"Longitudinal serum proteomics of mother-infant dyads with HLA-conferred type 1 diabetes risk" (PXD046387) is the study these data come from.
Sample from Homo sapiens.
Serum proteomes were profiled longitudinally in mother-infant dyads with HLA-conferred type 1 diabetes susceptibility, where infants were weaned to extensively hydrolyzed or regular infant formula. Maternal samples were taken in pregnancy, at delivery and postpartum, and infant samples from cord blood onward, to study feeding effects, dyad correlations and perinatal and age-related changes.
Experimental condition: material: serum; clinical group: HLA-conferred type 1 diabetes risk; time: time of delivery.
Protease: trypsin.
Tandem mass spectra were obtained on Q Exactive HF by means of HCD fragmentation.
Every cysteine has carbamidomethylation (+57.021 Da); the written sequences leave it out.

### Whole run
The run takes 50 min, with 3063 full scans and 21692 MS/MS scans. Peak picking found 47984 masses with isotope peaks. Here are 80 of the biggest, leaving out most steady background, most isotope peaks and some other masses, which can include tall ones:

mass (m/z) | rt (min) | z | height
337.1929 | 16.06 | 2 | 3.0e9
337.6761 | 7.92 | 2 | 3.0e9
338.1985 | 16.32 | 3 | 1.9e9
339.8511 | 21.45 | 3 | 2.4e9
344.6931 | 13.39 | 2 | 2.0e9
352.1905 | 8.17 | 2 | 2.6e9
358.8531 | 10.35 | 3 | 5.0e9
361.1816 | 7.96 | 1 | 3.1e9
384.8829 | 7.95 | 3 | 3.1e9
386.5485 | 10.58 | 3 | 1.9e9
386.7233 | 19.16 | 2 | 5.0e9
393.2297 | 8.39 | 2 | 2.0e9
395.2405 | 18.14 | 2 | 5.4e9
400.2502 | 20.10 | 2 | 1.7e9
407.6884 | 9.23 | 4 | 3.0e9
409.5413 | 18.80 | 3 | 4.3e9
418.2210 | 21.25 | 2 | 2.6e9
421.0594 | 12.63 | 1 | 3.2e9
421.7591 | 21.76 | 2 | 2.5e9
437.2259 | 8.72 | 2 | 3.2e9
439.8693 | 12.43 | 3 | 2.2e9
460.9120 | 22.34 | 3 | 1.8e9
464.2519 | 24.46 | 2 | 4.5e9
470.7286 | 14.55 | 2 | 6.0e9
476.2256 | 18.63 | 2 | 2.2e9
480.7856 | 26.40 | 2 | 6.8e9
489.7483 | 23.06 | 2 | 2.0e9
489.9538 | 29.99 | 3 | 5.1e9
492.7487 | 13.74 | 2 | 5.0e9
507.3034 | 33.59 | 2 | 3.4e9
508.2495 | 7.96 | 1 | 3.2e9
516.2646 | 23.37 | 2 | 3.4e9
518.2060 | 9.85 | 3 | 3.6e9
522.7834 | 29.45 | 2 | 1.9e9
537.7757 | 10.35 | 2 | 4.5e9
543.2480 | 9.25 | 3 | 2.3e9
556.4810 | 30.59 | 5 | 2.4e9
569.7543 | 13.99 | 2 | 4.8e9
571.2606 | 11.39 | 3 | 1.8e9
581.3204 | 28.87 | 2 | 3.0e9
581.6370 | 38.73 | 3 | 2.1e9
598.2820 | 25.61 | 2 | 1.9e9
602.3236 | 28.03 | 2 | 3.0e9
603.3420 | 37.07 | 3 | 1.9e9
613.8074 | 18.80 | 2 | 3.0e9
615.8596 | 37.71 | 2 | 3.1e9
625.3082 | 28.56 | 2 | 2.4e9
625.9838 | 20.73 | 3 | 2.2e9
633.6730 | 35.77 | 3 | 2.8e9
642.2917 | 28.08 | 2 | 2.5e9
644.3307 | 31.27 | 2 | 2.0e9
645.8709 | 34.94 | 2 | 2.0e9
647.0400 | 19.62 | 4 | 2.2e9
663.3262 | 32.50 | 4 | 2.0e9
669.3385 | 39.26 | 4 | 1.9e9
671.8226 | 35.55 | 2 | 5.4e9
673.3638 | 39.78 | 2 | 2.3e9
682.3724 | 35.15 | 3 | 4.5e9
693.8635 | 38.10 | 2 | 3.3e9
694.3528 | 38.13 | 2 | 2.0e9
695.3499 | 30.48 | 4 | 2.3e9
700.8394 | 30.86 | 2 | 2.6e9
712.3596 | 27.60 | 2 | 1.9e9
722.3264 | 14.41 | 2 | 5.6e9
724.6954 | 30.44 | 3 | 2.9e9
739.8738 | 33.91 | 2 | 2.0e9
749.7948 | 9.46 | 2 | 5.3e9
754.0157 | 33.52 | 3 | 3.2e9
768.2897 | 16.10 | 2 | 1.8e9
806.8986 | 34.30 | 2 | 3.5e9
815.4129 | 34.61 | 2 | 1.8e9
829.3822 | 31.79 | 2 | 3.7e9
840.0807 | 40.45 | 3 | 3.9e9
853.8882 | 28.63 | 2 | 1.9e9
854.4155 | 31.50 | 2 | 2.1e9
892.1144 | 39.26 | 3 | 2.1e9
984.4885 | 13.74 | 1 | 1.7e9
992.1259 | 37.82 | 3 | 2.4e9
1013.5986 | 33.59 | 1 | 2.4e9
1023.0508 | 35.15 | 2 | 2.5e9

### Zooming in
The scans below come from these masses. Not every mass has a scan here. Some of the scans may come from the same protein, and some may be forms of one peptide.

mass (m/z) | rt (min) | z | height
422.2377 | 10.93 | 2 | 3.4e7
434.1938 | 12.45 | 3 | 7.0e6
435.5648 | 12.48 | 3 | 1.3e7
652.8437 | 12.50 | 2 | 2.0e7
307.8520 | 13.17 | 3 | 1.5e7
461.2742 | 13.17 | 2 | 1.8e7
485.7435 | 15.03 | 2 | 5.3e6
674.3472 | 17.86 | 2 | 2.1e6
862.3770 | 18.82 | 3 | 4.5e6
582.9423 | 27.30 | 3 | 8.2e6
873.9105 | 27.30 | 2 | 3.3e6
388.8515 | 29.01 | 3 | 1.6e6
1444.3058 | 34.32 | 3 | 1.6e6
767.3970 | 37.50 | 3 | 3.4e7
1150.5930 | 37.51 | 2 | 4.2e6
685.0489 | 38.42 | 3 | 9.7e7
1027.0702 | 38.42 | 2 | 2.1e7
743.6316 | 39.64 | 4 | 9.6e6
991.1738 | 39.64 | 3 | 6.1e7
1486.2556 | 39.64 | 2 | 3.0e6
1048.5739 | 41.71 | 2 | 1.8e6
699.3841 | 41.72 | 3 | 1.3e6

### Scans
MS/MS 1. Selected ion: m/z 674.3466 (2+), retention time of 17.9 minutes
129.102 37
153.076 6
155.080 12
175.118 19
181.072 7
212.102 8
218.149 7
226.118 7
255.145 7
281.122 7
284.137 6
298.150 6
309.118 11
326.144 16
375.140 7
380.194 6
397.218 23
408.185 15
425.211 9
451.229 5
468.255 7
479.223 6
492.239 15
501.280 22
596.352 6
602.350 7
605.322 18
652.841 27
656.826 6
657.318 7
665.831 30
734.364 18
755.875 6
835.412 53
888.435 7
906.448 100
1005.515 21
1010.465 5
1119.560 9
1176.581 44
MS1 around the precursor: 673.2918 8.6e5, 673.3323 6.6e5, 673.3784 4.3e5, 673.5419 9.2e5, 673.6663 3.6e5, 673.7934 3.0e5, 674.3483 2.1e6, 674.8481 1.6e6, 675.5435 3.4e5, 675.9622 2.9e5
Peaks accounted for: {"y1": 175.12, "y4": 492.24, "y5": 605.32, "y6": 734.36, "y7": 835.41, "y8": 906.45, "y9": 1005.52, "y10": 1119.56, "y11": 1176.58, "y8-H2O": 888.44, "b2-NH3": 212.10, "b3-NH3": 326.14, "b4-NH3": 425.21, "parent-NH3++": 665.83}
Call: [Carbamyl]-KGNVATEISTER
Confidence: very likely, 90%
Lower-ranked matches: none close
Source protein: Apolipoprotein B-100 (APOB, P04114)

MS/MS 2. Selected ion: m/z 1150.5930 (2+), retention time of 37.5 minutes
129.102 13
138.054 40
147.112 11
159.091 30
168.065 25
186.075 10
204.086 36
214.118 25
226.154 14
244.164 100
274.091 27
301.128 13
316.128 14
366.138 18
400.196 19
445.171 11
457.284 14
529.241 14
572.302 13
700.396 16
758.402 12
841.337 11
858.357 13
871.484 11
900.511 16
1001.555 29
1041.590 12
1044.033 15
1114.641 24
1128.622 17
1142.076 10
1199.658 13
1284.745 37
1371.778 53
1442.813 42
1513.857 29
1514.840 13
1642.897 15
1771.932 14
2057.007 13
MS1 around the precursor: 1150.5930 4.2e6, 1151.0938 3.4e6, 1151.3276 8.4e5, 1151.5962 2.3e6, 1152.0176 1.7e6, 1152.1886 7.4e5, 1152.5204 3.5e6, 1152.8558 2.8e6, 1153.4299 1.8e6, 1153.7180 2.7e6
Peaks accounted for: {"y1": 147.11, "y2": 244.16, "y5": 572.30, "y6": 700.40, "y8": 900.51, "y9": 1001.56, "y10": 1114.64, "y12": 1284.75, "y13": 1371.78, "y14": 1442.81, "y15": 1513.86, "y16": 1642.90, "y17": 1771.93, "y19++": 1044.03, "b2": 214.12, "b3": 400.20, "b4": 529.24, "b7": 858.36, "b19": 2057.01, "y1-H2O": 129.10, "y2-H2O": 226.15, "b7-NH3": 841.34, "parent-NH3++": 1142.08, "internal NW": 301.13, "internal WE": 316.13, "internal WEE": 445.17, "W immonium": 159.09}
Call: VNWEEEAASGLLTSLKDNVPK
Confidence: near certain, 99%
Lower-ranked matches: none close
Source protein: Apolipoprotein B-100 (APOB, P04114)

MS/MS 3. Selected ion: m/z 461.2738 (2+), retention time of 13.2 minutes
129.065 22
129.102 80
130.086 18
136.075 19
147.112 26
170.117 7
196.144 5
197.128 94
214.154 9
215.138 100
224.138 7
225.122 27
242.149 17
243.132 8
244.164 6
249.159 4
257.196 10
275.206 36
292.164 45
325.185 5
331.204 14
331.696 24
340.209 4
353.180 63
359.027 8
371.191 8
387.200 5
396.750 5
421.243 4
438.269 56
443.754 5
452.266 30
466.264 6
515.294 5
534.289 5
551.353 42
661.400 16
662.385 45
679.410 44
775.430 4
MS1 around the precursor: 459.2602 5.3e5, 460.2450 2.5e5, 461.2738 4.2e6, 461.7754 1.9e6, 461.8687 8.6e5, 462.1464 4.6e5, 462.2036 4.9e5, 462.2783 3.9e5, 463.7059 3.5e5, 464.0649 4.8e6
Peaks accounted for: {"y1": 147.11, "y2": 275.21, "y3": 438.27, "y4": 551.35, "y5": 679.41, "y5++": 340.21, "y6++": 396.75, "b2": 243.13, "b3": 371.19, "b6": 775.43, "y1-H2O": 129.10, "y1-NH3": 130.09, "y2-H2O": 257.20, "y3-NH3": 421.24, "y5-NH3": 662.39, "y5-NH3++": 331.70, "b2-H2O": 225.12, "b3-H2O": 353.18, "b4-H2O": 466.26, "a2": 215.14, "parent-H2O++": 452.27, "internal IQ-CO": 214.15, "internal IQ": 242.15, "internal YK": 292.16, "Y immonium": 136.08}
Call: EIQIYKK
Confidence: near certain, 99%
Lower-ranked matches: none close
Source protein: Apolipoprotein B-100 (APOB, P04114)

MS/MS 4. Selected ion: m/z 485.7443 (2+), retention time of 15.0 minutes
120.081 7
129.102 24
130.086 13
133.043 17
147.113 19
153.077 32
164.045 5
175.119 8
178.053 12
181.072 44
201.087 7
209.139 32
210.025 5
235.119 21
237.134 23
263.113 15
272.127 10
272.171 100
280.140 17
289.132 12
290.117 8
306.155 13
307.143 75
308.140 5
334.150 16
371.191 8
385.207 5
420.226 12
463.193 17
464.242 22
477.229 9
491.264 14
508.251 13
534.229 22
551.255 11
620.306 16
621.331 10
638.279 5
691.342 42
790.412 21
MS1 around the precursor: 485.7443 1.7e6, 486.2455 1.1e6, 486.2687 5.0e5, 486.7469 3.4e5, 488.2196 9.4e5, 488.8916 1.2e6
Peaks accounted for: {"y1": 147.11, "y2": 307.14, "y3": 420.23, "y4": 491.26, "y5": 620.31, "y6": 691.34, "y7": 790.41, "b1": 181.07, "b2": 280.14, "b5": 551.26, "y1-H2O": 129.10, "y1-NH3": 130.09, "y2-H2O": 289.13, "y2-NH3": 290.12, "a1": 153.08, "parent-NH3++": 477.23, "internal AE": 201.09, "internal VAEA": 371.19, "internal AEAI": 385.21, "C(cam) immonium": 133.04}
Call: [Carbamyl]-HVAEAICK
Confidence: very likely, 90%
Lower-ranked matches: none close
Source protein: Apolipoprotein B-100 (APOB, P04114)

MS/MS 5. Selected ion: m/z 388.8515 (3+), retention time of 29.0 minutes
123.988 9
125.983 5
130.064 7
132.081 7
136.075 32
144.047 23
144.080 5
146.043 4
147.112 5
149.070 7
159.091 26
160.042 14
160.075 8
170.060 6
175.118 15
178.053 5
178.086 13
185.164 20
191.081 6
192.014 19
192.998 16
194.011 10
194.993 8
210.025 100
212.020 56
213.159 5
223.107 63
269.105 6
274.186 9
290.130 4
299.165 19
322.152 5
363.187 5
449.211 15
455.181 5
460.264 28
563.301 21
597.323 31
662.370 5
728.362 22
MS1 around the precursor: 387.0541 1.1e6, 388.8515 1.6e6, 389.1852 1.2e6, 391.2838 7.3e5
Peaks accounted for: {"y1": 175.12, "y2": 274.19, "y3": 460.26, "y4": 597.32, "y4++": 299.17, "y5": 728.36, "y6-NH3++": 449.21, "a2": 223.11, "internal WMH": 455.18, "Y immonium": 136.08, "W immonium": 159.09}
Call: SYWMHWVR
Confidence: near certain, 99%
Lower-ranked matches: none close
Source protein: Immunoglobulin heavy variable 3-74 (IGHV3-74, A0A0B4J1X5)

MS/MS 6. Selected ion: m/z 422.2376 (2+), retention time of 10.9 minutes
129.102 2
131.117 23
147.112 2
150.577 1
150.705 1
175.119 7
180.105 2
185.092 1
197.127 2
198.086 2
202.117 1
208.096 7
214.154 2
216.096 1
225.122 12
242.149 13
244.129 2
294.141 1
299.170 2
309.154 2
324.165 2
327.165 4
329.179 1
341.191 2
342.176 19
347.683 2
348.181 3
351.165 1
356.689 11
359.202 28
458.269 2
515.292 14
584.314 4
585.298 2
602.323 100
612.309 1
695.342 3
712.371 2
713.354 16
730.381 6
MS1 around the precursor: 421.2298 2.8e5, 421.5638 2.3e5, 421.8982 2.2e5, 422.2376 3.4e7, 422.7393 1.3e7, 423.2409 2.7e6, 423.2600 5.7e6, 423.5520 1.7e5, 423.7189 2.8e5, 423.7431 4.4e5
Peaks accounted for: {"y1": 175.12, "y3": 359.20, "y4": 458.27, "y5": 515.29, "y6": 602.32, "y7": 730.38, "b2": 242.15, "b3": 329.18, "y3-H2O": 341.19, "y3-NH3": 342.18, "y6-H2O": 584.31, "y6-NH3": 585.30, "y7-H2O": 712.37, "y7-NH3": 713.35, "y7-H2O++": 356.69, "b2-NH3": 225.12, "a2": 214.15, "internal PS": 185.09, "internal VP": 197.13, "internal QS-H2O": 198.09, "internal QS": 216.10, "internal SGV": 244.13}
Call: LQSGVPSR
Confidence: near certain, 99%
Lower-ranked matches: none close
Source protein: Immunoglobulin kappa variable 1-27 (IGKV1-27, A0A075B6S5) (or a close relative)

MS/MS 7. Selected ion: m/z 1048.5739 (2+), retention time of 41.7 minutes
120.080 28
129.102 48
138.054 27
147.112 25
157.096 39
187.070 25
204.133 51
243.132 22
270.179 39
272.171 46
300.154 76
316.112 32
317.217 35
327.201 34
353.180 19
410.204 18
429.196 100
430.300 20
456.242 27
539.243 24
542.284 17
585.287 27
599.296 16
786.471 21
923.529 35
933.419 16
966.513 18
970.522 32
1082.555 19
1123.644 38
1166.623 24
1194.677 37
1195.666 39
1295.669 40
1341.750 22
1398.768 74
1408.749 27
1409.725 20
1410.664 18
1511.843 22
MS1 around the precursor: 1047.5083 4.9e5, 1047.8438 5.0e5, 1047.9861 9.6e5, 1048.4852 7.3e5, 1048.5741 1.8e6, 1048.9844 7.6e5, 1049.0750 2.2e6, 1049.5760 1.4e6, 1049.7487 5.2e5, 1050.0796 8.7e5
Peaks accounted for: {"y1": 147.11, "y2": 204.13, "y3": 317.22, "y4": 430.30, "y7": 786.47, "y8": 923.53, "y10": 1123.64, "y11": 1194.68, "y12": 1341.75, "y13": 1398.77, "y14": 1511.84, "y18++": 970.52, "b1": 157.10, "b2": 270.18, "b3": 327.20, "b4": 456.24, "b5": 585.29, "b18-H2O++": 966.51, "a1": 129.10, "internal GE": 187.07, "internal EL": 243.13, "internal LGE": 300.15, "internal GEE": 316.11, "internal LGEE": 429.20, "F immonium": 120.08}
Call: [Carbamyl]-ILGEELGFASLHDLQLLGK
Confidence: very likely, 90%
Lower-ranked matches: none close
Source protein: Apolipoprotein B-100 (APOB, P04114)

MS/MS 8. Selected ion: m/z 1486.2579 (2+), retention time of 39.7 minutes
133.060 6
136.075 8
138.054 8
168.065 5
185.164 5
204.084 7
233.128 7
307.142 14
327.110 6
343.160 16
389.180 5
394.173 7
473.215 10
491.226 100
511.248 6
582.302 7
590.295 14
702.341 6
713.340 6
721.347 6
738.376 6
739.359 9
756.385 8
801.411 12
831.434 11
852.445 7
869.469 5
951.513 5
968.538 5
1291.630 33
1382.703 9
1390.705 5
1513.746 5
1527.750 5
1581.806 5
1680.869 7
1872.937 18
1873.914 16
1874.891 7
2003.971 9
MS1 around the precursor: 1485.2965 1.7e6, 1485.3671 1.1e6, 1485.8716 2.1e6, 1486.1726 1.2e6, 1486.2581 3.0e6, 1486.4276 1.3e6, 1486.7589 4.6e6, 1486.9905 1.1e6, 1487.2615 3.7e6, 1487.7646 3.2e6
Peaks accounted for: {"y2": 307.14, "y3": 394.17, "y4": 491.23, "y5": 590.30, "y7": 831.43, "y11": 1291.63, "y12": 1390.71, "y13": 1527.75, "y16": 1872.94, "y17": 2003.97, "b3": 343.16, "b7": 756.39, "b8": 869.47, "b9": 968.54, "b14": 1581.81, "b15": 1680.87, "y4-H2O": 473.22, "b7-H2O": 738.38, "b7-NH3": 739.36, "b8-NH3": 852.45, "b9-NH3": 951.51, "internal PTFHV": 582.30, "internal PFTDLQ": 702.34}
Call: LNDLNSVLVMPTFHVPFTDLQVPSCK
Confidence: near certain, 99%
Lower-ranked matches: none close
Source protein: Apolipoprotein B-100 (APOB, P04114)

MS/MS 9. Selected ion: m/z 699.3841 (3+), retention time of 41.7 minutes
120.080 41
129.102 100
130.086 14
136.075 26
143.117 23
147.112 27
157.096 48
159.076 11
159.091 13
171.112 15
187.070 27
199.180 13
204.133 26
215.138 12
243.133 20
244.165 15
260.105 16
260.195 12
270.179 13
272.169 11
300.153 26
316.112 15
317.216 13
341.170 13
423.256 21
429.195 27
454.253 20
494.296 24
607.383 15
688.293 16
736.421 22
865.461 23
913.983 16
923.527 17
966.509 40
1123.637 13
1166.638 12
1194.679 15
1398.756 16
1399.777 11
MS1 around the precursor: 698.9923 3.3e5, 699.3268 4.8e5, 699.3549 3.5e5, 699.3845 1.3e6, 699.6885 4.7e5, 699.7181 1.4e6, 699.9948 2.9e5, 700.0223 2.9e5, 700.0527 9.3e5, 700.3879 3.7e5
The same neutral mass as scan 7, at another charge and at about the same time. Shared peaks include that scan's b2, y1, y2, y3, y8, y10, y11 and y13.
Peaks accounted for: {"y1": 147.11, "y2": 204.13, "y3": 317.22, "y8": 923.53, "y10": 1123.64, "y11": 1194.68, "y13": 1398.76, "y17++": 913.98, "b1": 157.10, "b2": 270.18, "y1-NH3": 130.09, "b18-H2O++": 966.51, "a1": 129.10, "internal LG-CO": 143.12, "internal AS": 159.08, "internal LG": 171.11, "internal GE": 187.07, "internal EL-CO": 215.14, "internal EL": 243.13, "internal LGE": 300.15, "internal GEE": 316.11, "internal LGEE": 429.20, "F immonium": 120.08}
Call: [Carbamyl]-ILGEELGFASLHDLQLLGK
Confidence: very likely, 85%
Lower-ranked matches: another sequence or form - long shot, 15%
Source protein: Apolipoprotein B-100 (APOB, P04114)

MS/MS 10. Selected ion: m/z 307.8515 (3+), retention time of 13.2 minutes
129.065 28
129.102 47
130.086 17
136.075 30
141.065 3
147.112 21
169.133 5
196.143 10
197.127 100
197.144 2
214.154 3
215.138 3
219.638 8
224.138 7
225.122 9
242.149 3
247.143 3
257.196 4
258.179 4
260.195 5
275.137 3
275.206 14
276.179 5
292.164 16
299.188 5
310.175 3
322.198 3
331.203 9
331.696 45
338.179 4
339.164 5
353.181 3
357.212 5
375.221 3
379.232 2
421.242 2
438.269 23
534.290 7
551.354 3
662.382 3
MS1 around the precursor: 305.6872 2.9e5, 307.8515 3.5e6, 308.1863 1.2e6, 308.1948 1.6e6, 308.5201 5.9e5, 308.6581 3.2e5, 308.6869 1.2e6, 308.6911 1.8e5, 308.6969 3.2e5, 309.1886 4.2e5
Same neutral mass as scan 3, at another charge and at about the same time. The peaks in common include that scan's y1, y2, y3 and y4.
Peaks accounted for: {"y1": 147.11, "y2": 275.21, "y3": 438.27, "y3++": 219.64, "y4": 551.35, "y4++": 276.18, "y1-H2O": 129.10, "y1-NH3": 130.09, "y2-H2O": 257.20, "y2-NH3": 258.18, "y3-NH3": 421.24, "y5-NH3": 662.38, "y5-NH3++": 331.70, "b2-H2O": 225.12, "b3-H2O": 353.18, "a2": 215.14, "Y immonium": 136.08}
Call: EIQIYKK
Confidence: near certain, 98%
Lower-ranked matches: none close
Source protein: Apolipoprotein B-100 (APOB, P04114)

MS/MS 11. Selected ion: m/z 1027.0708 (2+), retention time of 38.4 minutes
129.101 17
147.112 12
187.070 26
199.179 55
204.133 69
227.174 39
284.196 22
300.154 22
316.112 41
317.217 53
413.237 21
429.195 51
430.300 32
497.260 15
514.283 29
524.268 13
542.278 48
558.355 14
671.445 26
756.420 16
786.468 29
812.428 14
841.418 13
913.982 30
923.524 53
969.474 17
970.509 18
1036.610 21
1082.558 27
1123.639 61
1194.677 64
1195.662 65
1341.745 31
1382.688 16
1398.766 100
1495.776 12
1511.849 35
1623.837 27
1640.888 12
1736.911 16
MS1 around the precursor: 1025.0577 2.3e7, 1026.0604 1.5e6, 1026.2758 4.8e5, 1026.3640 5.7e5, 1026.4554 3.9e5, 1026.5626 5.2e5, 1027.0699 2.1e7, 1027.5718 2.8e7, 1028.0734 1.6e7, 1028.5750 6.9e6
Relative to scan 9, the neutral mass is about 43.00 Da lighter. Recurring here: scan 9's y1, y2, y3, y8, y10, y11, y13 and y17++. Moved by the same mass: scan 9's b2 to 227.17.
Peaks accounted for: {"y1": 147.11, "y2": 204.13, "y3": 317.22, "y4": 430.30, "y5": 558.36, "y6": 671.45, "y7": 786.47, "y8": 923.52, "y9": 1036.61, "y10": 1123.64, "y11": 1194.68, "y12": 1341.75, "y13": 1398.77, "y14": 1511.85, "y15": 1640.89, "y17++": 913.98, "b2": 227.17, "b3": 284.20, "b4": 413.24, "b5": 542.28, "b13": 1382.69, "b14": 1495.78, "b15": 1623.84, "b16": 1736.91, "y1-H2O": 129.10, "b5-H2O": 524.27, "a2": 199.18, "a5": 514.28, "internal GE": 187.07, "internal LGE": 300.15, "internal GEE": 316.11, "internal LGEE": 429.20}
Call: ILGEELGFASLHDLQLLGK
Confidence: near certain, 99%
Lower-ranked matches: none close
Source protein: Apolipoprotein B-100 (APOB, P04114)

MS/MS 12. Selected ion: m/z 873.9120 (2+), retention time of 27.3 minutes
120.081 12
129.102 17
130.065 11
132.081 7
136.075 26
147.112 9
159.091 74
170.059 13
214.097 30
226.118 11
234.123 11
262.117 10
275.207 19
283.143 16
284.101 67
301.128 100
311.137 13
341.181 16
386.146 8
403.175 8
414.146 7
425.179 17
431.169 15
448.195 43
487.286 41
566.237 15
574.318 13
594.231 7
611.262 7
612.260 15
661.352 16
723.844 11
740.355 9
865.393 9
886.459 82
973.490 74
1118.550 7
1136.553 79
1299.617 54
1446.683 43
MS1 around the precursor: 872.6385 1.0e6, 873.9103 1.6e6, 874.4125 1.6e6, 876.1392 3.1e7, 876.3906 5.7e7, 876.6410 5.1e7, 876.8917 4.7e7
Peaks accounted for: {"y1": 147.11, "y2": 275.21, "y4": 487.29, "y5": 574.32, "y6": 661.35, "y8": 886.46, "y9": 973.49, "y10": 1136.55, "y11": 1299.62, "y12": 1446.68, "y12++": 723.84, "b2": 301.13, "b3": 448.20, "b4": 611.26, "y1-H2O": 129.10, "y10-H2O": 1118.55, "b2-NH3": 284.10, "b3-NH3": 431.17, "b4-NH3": 594.23, "parent-NH3++": 865.39, "internal PQ": 226.12, "internal NF-CO": 234.12, "internal NF": 262.12, "internal FY-CO": 283.14, "internal FY": 311.14, "internal PDK": 341.18, "internal NFY": 425.18, "internal PQSSPD": 612.26, "F immonium": 120.08, "Y immonium": 136.08, "W immonium": 159.09}
Call: WNFYYSPQSSPDKK
Confidence: near certain, 99%
Lower-ranked matches: none close
Source protein: Apolipoprotein B-100 (APOB, P04114)

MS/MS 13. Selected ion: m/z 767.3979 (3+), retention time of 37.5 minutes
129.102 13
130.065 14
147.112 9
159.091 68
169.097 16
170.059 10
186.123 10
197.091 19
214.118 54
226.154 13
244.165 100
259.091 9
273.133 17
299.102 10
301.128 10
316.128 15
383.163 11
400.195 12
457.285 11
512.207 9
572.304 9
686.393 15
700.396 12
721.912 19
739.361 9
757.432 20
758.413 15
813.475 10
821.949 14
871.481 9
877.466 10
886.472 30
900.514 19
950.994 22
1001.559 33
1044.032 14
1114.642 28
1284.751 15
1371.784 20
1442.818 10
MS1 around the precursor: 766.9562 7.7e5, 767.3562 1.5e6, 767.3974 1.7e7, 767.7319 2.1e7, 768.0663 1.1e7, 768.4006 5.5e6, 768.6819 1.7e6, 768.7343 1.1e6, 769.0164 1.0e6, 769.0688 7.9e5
The same neutral mass as scan 2, in a different charge state and at about the same time. Shared peaks include that scan's y6, y8, y9, y10, y12, y13, y14 and y19++.
Peaks accounted for: {"y1": 147.11, "y2": 244.17, "y5": 572.30, "y6": 700.40, "y7": 813.48, "y8": 900.51, "y9": 1001.56, "y10": 1114.64, "y12": 1284.75, "y13": 1371.78, "y13++": 686.39, "y14": 1442.82, "y14++": 721.91, "y15++": 757.43, "y16++": 821.95, "y17++": 886.47, "y18++": 950.99, "y19++": 1044.03, "b2": 214.12, "b3": 400.20, "y1-H2O": 129.10, "y2-H2O": 226.15, "y17-H2O++": 877.47, "b2-NH3": 197.09, "b4-NH3": 512.21, "a2": 186.12, "internal EE": 259.09, "internal NW-CO": 273.13, "internal NW": 301.13, "internal WE": 316.13, "W immonium": 159.09}
Call: VNWEEEAASGLLTSLKDNVPK
Confidence: near certain, 99%
Lower-ranked matches: none close
Source protein: Apolipoprotein B-100 (APOB, P04114)

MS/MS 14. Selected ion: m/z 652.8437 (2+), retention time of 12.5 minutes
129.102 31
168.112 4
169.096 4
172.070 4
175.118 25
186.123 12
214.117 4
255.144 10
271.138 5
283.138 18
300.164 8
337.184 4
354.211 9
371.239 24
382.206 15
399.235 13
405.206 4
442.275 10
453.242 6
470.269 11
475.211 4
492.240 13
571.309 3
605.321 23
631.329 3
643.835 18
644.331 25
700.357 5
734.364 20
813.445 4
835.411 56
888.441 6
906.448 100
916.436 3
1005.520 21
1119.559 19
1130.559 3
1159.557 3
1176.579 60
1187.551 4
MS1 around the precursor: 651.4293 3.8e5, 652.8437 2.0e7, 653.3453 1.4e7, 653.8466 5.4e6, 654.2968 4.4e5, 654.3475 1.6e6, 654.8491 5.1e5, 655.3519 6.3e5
Relative to scan 1, this peptide measures about 43.01 Da lighter. Shared peaks include scan 1's y4, y5, y6, y7, y8, y9, y10 and y11.
Peaks accounted for: {"y1": 175.12, "y3": 405.21, "y4": 492.24, "y5": 605.32, "y6": 734.36, "y7": 835.41, "y8": 906.45, "y9": 1005.52, "y10": 1119.56, "y11": 1176.58, "b2": 186.12, "b3": 300.16, "b4": 399.24, "b5": 470.27, "b6": 571.31, "b7": 700.36, "b8": 813.45, "b11": 1130.56, "y4-NH3": 475.21, "y8-H2O": 888.44, "y11-NH3": 1159.56, "b2-H2O": 168.11, "b2-NH3": 169.10, "b3-NH3": 283.14, "b4-NH3": 382.21, "b5-NH3": 453.24, "a4": 371.24, "a5": 442.28, "parent-H2O++": 643.84, "parent-NH3++": 644.33, "internal GN": 172.07, "internal NV": 214.12, "internal GNV": 271.14}
Call: KGNVATEISTER
Confidence: near certain, 99%
Lower-ranked matches: none close
Source protein: Apolipoprotein B-100 (APOB, P04114)

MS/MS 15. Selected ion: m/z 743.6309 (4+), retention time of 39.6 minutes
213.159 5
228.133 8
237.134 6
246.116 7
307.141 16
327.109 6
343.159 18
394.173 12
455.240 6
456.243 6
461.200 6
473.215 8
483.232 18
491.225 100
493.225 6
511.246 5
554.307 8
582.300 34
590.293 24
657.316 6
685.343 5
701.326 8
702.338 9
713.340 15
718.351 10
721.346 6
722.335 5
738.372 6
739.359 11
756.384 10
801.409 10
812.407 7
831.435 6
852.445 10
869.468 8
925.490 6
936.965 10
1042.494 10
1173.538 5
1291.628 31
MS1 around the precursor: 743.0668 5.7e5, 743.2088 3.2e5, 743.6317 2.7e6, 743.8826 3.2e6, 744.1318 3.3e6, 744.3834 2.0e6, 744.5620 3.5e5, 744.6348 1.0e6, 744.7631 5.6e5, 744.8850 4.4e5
The same neutral mass as scan 8, at another charge and at about the same time. Shared peaks include scan 8's b7, b8, y2, y3, y4, y5, y7 and y11.
Peaks accounted for: {"y2": 307.14, "y3": 394.17, "y4": 491.23, "y4++": 246.12, "y5": 590.29, "y6": 718.35, "y7": 831.44, "y11": 1291.63, "y16++": 936.97, "y21+++": 801.41, "b2": 228.13, "b3": 343.16, "b4": 456.24, "b6": 657.32, "b7": 756.38, "b8": 869.47, "y4-H2O": 473.22, "y6-NH3": 701.33, "b7-H2O": 738.37, "b7-NH3": 739.36, "b8-NH3": 852.45, "internal VL": 213.16, "internal HV": 237.13, "internal PFTD": 461.20, "internal PTFH": 483.23, "internal PTFHV": 582.30, "internal PFTDLQ": 702.34}
Call: LNDLNSVLVMPTFHVPFTDLQVPSCK
Confidence: near certain, 99%
Lower-ranked matches: none close
Source protein: Apolipoprotein B-100 (APOB, P04114)

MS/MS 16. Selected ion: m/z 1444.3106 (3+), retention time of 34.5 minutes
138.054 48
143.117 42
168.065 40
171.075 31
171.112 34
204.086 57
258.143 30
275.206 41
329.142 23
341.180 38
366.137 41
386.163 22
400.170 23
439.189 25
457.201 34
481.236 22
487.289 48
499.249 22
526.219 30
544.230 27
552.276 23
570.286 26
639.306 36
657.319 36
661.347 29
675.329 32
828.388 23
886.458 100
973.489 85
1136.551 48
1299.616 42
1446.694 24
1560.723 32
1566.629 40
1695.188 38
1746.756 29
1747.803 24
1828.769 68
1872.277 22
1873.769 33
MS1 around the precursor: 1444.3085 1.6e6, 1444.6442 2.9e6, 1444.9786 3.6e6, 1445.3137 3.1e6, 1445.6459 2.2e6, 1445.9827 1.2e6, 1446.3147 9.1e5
Compared with scan 12, this peptide measures about 2584.10 Da heavier. The peaks in common include scan 12's y2, y4, y6, y8, y9, y10, y11 and y12.
Peaks accounted for: {"y2": 275.21, "y4": 487.29, "y6": 661.35, "y8": 886.46, "y9": 973.49, "y10": 1136.55, "y11": 1299.62, "y12": 1446.69, "y13": 1560.72, "y26++": 1566.63, "y29++": 1695.19, "y32++": 1828.77, "y33++": 1872.28, "b2": 171.11, "b3": 258.14, "b8": 675.33, "b4-H2O": 341.18, "b6-H2O": 499.25, "b7-H2O": 570.29, "b8-H2O": 657.32, "a2": 143.12}
Call: GISTSAASPAVGTVGMDMDEDDDFSKWNFYYSPQSSPDKK
Confidence: very likely, 90%
Lower-ranked matches: none close
Source protein: Apolipoprotein B-100 (APOB, P04114)

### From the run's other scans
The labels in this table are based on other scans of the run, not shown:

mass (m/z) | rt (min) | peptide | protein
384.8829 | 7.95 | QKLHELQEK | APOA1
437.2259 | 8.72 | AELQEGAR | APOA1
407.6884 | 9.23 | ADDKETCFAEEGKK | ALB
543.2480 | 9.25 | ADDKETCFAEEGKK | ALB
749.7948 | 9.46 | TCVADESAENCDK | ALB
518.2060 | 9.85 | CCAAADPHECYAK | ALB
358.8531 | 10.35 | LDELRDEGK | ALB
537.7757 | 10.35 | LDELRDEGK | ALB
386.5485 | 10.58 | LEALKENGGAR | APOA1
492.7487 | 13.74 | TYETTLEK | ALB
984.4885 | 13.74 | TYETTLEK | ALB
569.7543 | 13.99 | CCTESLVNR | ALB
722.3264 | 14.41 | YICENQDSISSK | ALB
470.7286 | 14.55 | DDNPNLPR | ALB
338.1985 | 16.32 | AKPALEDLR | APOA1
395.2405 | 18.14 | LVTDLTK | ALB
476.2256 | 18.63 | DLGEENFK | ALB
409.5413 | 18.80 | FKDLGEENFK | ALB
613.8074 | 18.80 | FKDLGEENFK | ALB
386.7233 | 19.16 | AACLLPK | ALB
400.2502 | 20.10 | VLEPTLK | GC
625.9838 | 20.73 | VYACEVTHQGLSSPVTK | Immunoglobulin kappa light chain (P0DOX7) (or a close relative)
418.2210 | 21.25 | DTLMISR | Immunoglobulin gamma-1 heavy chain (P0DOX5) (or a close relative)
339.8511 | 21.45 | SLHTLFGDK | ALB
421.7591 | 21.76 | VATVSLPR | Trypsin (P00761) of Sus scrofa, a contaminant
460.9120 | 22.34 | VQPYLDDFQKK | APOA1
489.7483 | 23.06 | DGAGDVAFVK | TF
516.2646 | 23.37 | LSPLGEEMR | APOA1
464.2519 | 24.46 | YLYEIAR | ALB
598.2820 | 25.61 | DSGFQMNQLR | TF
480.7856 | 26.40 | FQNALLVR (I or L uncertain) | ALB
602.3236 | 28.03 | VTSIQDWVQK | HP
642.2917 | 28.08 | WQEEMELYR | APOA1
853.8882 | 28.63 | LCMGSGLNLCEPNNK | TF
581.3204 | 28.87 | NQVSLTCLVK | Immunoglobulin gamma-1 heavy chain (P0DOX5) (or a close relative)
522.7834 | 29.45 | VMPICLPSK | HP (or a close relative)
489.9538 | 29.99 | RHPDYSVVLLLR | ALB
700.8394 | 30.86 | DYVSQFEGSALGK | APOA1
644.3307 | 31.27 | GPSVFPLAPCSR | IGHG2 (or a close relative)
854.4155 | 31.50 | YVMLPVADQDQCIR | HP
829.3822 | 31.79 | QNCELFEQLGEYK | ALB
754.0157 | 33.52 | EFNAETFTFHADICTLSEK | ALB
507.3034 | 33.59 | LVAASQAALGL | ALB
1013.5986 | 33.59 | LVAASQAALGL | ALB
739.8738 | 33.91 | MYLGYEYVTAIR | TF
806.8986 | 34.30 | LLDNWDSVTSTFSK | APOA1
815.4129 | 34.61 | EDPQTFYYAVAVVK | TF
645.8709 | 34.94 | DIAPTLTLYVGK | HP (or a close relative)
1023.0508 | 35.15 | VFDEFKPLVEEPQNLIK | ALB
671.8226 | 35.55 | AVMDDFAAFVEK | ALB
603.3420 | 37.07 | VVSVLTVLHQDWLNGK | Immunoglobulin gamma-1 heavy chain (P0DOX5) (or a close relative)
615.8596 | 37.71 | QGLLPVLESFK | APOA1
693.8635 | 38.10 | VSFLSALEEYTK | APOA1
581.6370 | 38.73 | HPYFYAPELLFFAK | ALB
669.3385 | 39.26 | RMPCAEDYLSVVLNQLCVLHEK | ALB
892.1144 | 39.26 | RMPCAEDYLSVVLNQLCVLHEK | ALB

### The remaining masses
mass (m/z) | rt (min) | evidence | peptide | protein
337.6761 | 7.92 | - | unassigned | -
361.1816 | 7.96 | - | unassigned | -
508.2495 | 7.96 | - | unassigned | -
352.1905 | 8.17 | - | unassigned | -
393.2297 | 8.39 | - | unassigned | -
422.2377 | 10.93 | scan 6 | LQSGVPSR | IGKV1-27 (or a close relative)
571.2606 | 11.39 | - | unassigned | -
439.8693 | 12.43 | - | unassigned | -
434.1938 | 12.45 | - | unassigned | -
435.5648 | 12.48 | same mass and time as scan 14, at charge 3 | KGNVATEISTER | APOB
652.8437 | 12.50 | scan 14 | KGNVATEISTER | APOB
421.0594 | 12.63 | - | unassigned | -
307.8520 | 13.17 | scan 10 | EIQIYKK | APOB
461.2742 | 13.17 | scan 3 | EIQIYKK | APOB
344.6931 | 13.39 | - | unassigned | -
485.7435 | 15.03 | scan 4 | [Carbamyl]-HVAEAICK | APOB
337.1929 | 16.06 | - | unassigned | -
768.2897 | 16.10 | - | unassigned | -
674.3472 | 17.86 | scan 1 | [Carbamyl]-KGNVATEISTER | APOB
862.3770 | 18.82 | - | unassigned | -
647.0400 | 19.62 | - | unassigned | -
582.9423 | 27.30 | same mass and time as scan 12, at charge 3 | WNFYYSPQSSPDKK | APOB
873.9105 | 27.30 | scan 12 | WNFYYSPQSSPDKK | APOB
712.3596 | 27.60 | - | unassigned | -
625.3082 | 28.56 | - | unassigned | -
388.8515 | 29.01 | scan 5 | SYWMHWVR | IGHV3-74
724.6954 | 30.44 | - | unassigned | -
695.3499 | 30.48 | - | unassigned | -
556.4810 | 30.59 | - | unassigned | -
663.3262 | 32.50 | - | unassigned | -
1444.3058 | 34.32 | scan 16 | GISTSAASPAVGTVGMDMDEDDDFSKWNFYYSPQSSPDKK | APOB
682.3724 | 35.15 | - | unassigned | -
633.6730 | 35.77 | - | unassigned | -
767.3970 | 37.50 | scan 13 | VNWEEEAASGLLTSLKDNVPK | APOB
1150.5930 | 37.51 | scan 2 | VNWEEEAASGLLTSLKDNVPK | APOB
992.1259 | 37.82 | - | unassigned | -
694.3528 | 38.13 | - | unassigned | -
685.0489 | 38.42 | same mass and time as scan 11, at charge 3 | ILGEELGFASLHDLQLLGK | APOB
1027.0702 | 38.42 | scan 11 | ILGEELGFASLHDLQLLGK | APOB
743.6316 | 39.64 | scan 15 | LNDLNSVLVMPTFHVPFTDLQVPSCK | APOB
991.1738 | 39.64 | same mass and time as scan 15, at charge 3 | LNDLNSVLVMPTFHVPFTDLQVPSCK | APOB
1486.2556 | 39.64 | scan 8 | LNDLNSVLVMPTFHVPFTDLQVPSCK | APOB
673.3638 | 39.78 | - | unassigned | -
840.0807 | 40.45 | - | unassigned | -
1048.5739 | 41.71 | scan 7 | [Carbamyl]-ILGEELGFASLHDLQLLGK | APOB
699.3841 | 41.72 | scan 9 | [Carbamyl]-ILGEELGFASLHDLQLLGK | APOB

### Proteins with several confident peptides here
- Scans 1, 2, 3, 4, 7, 8, 9, 10, 11, 12, 13, 14, 15 and 16: 8 peptides of Apolipoprotein B-100 (APOB, P04114). These scans cover residues 196-207, 255-262, 779-797, 3737-3762, 3767-3773, 3996-4035 and 4056-4076 of its 4563 residues.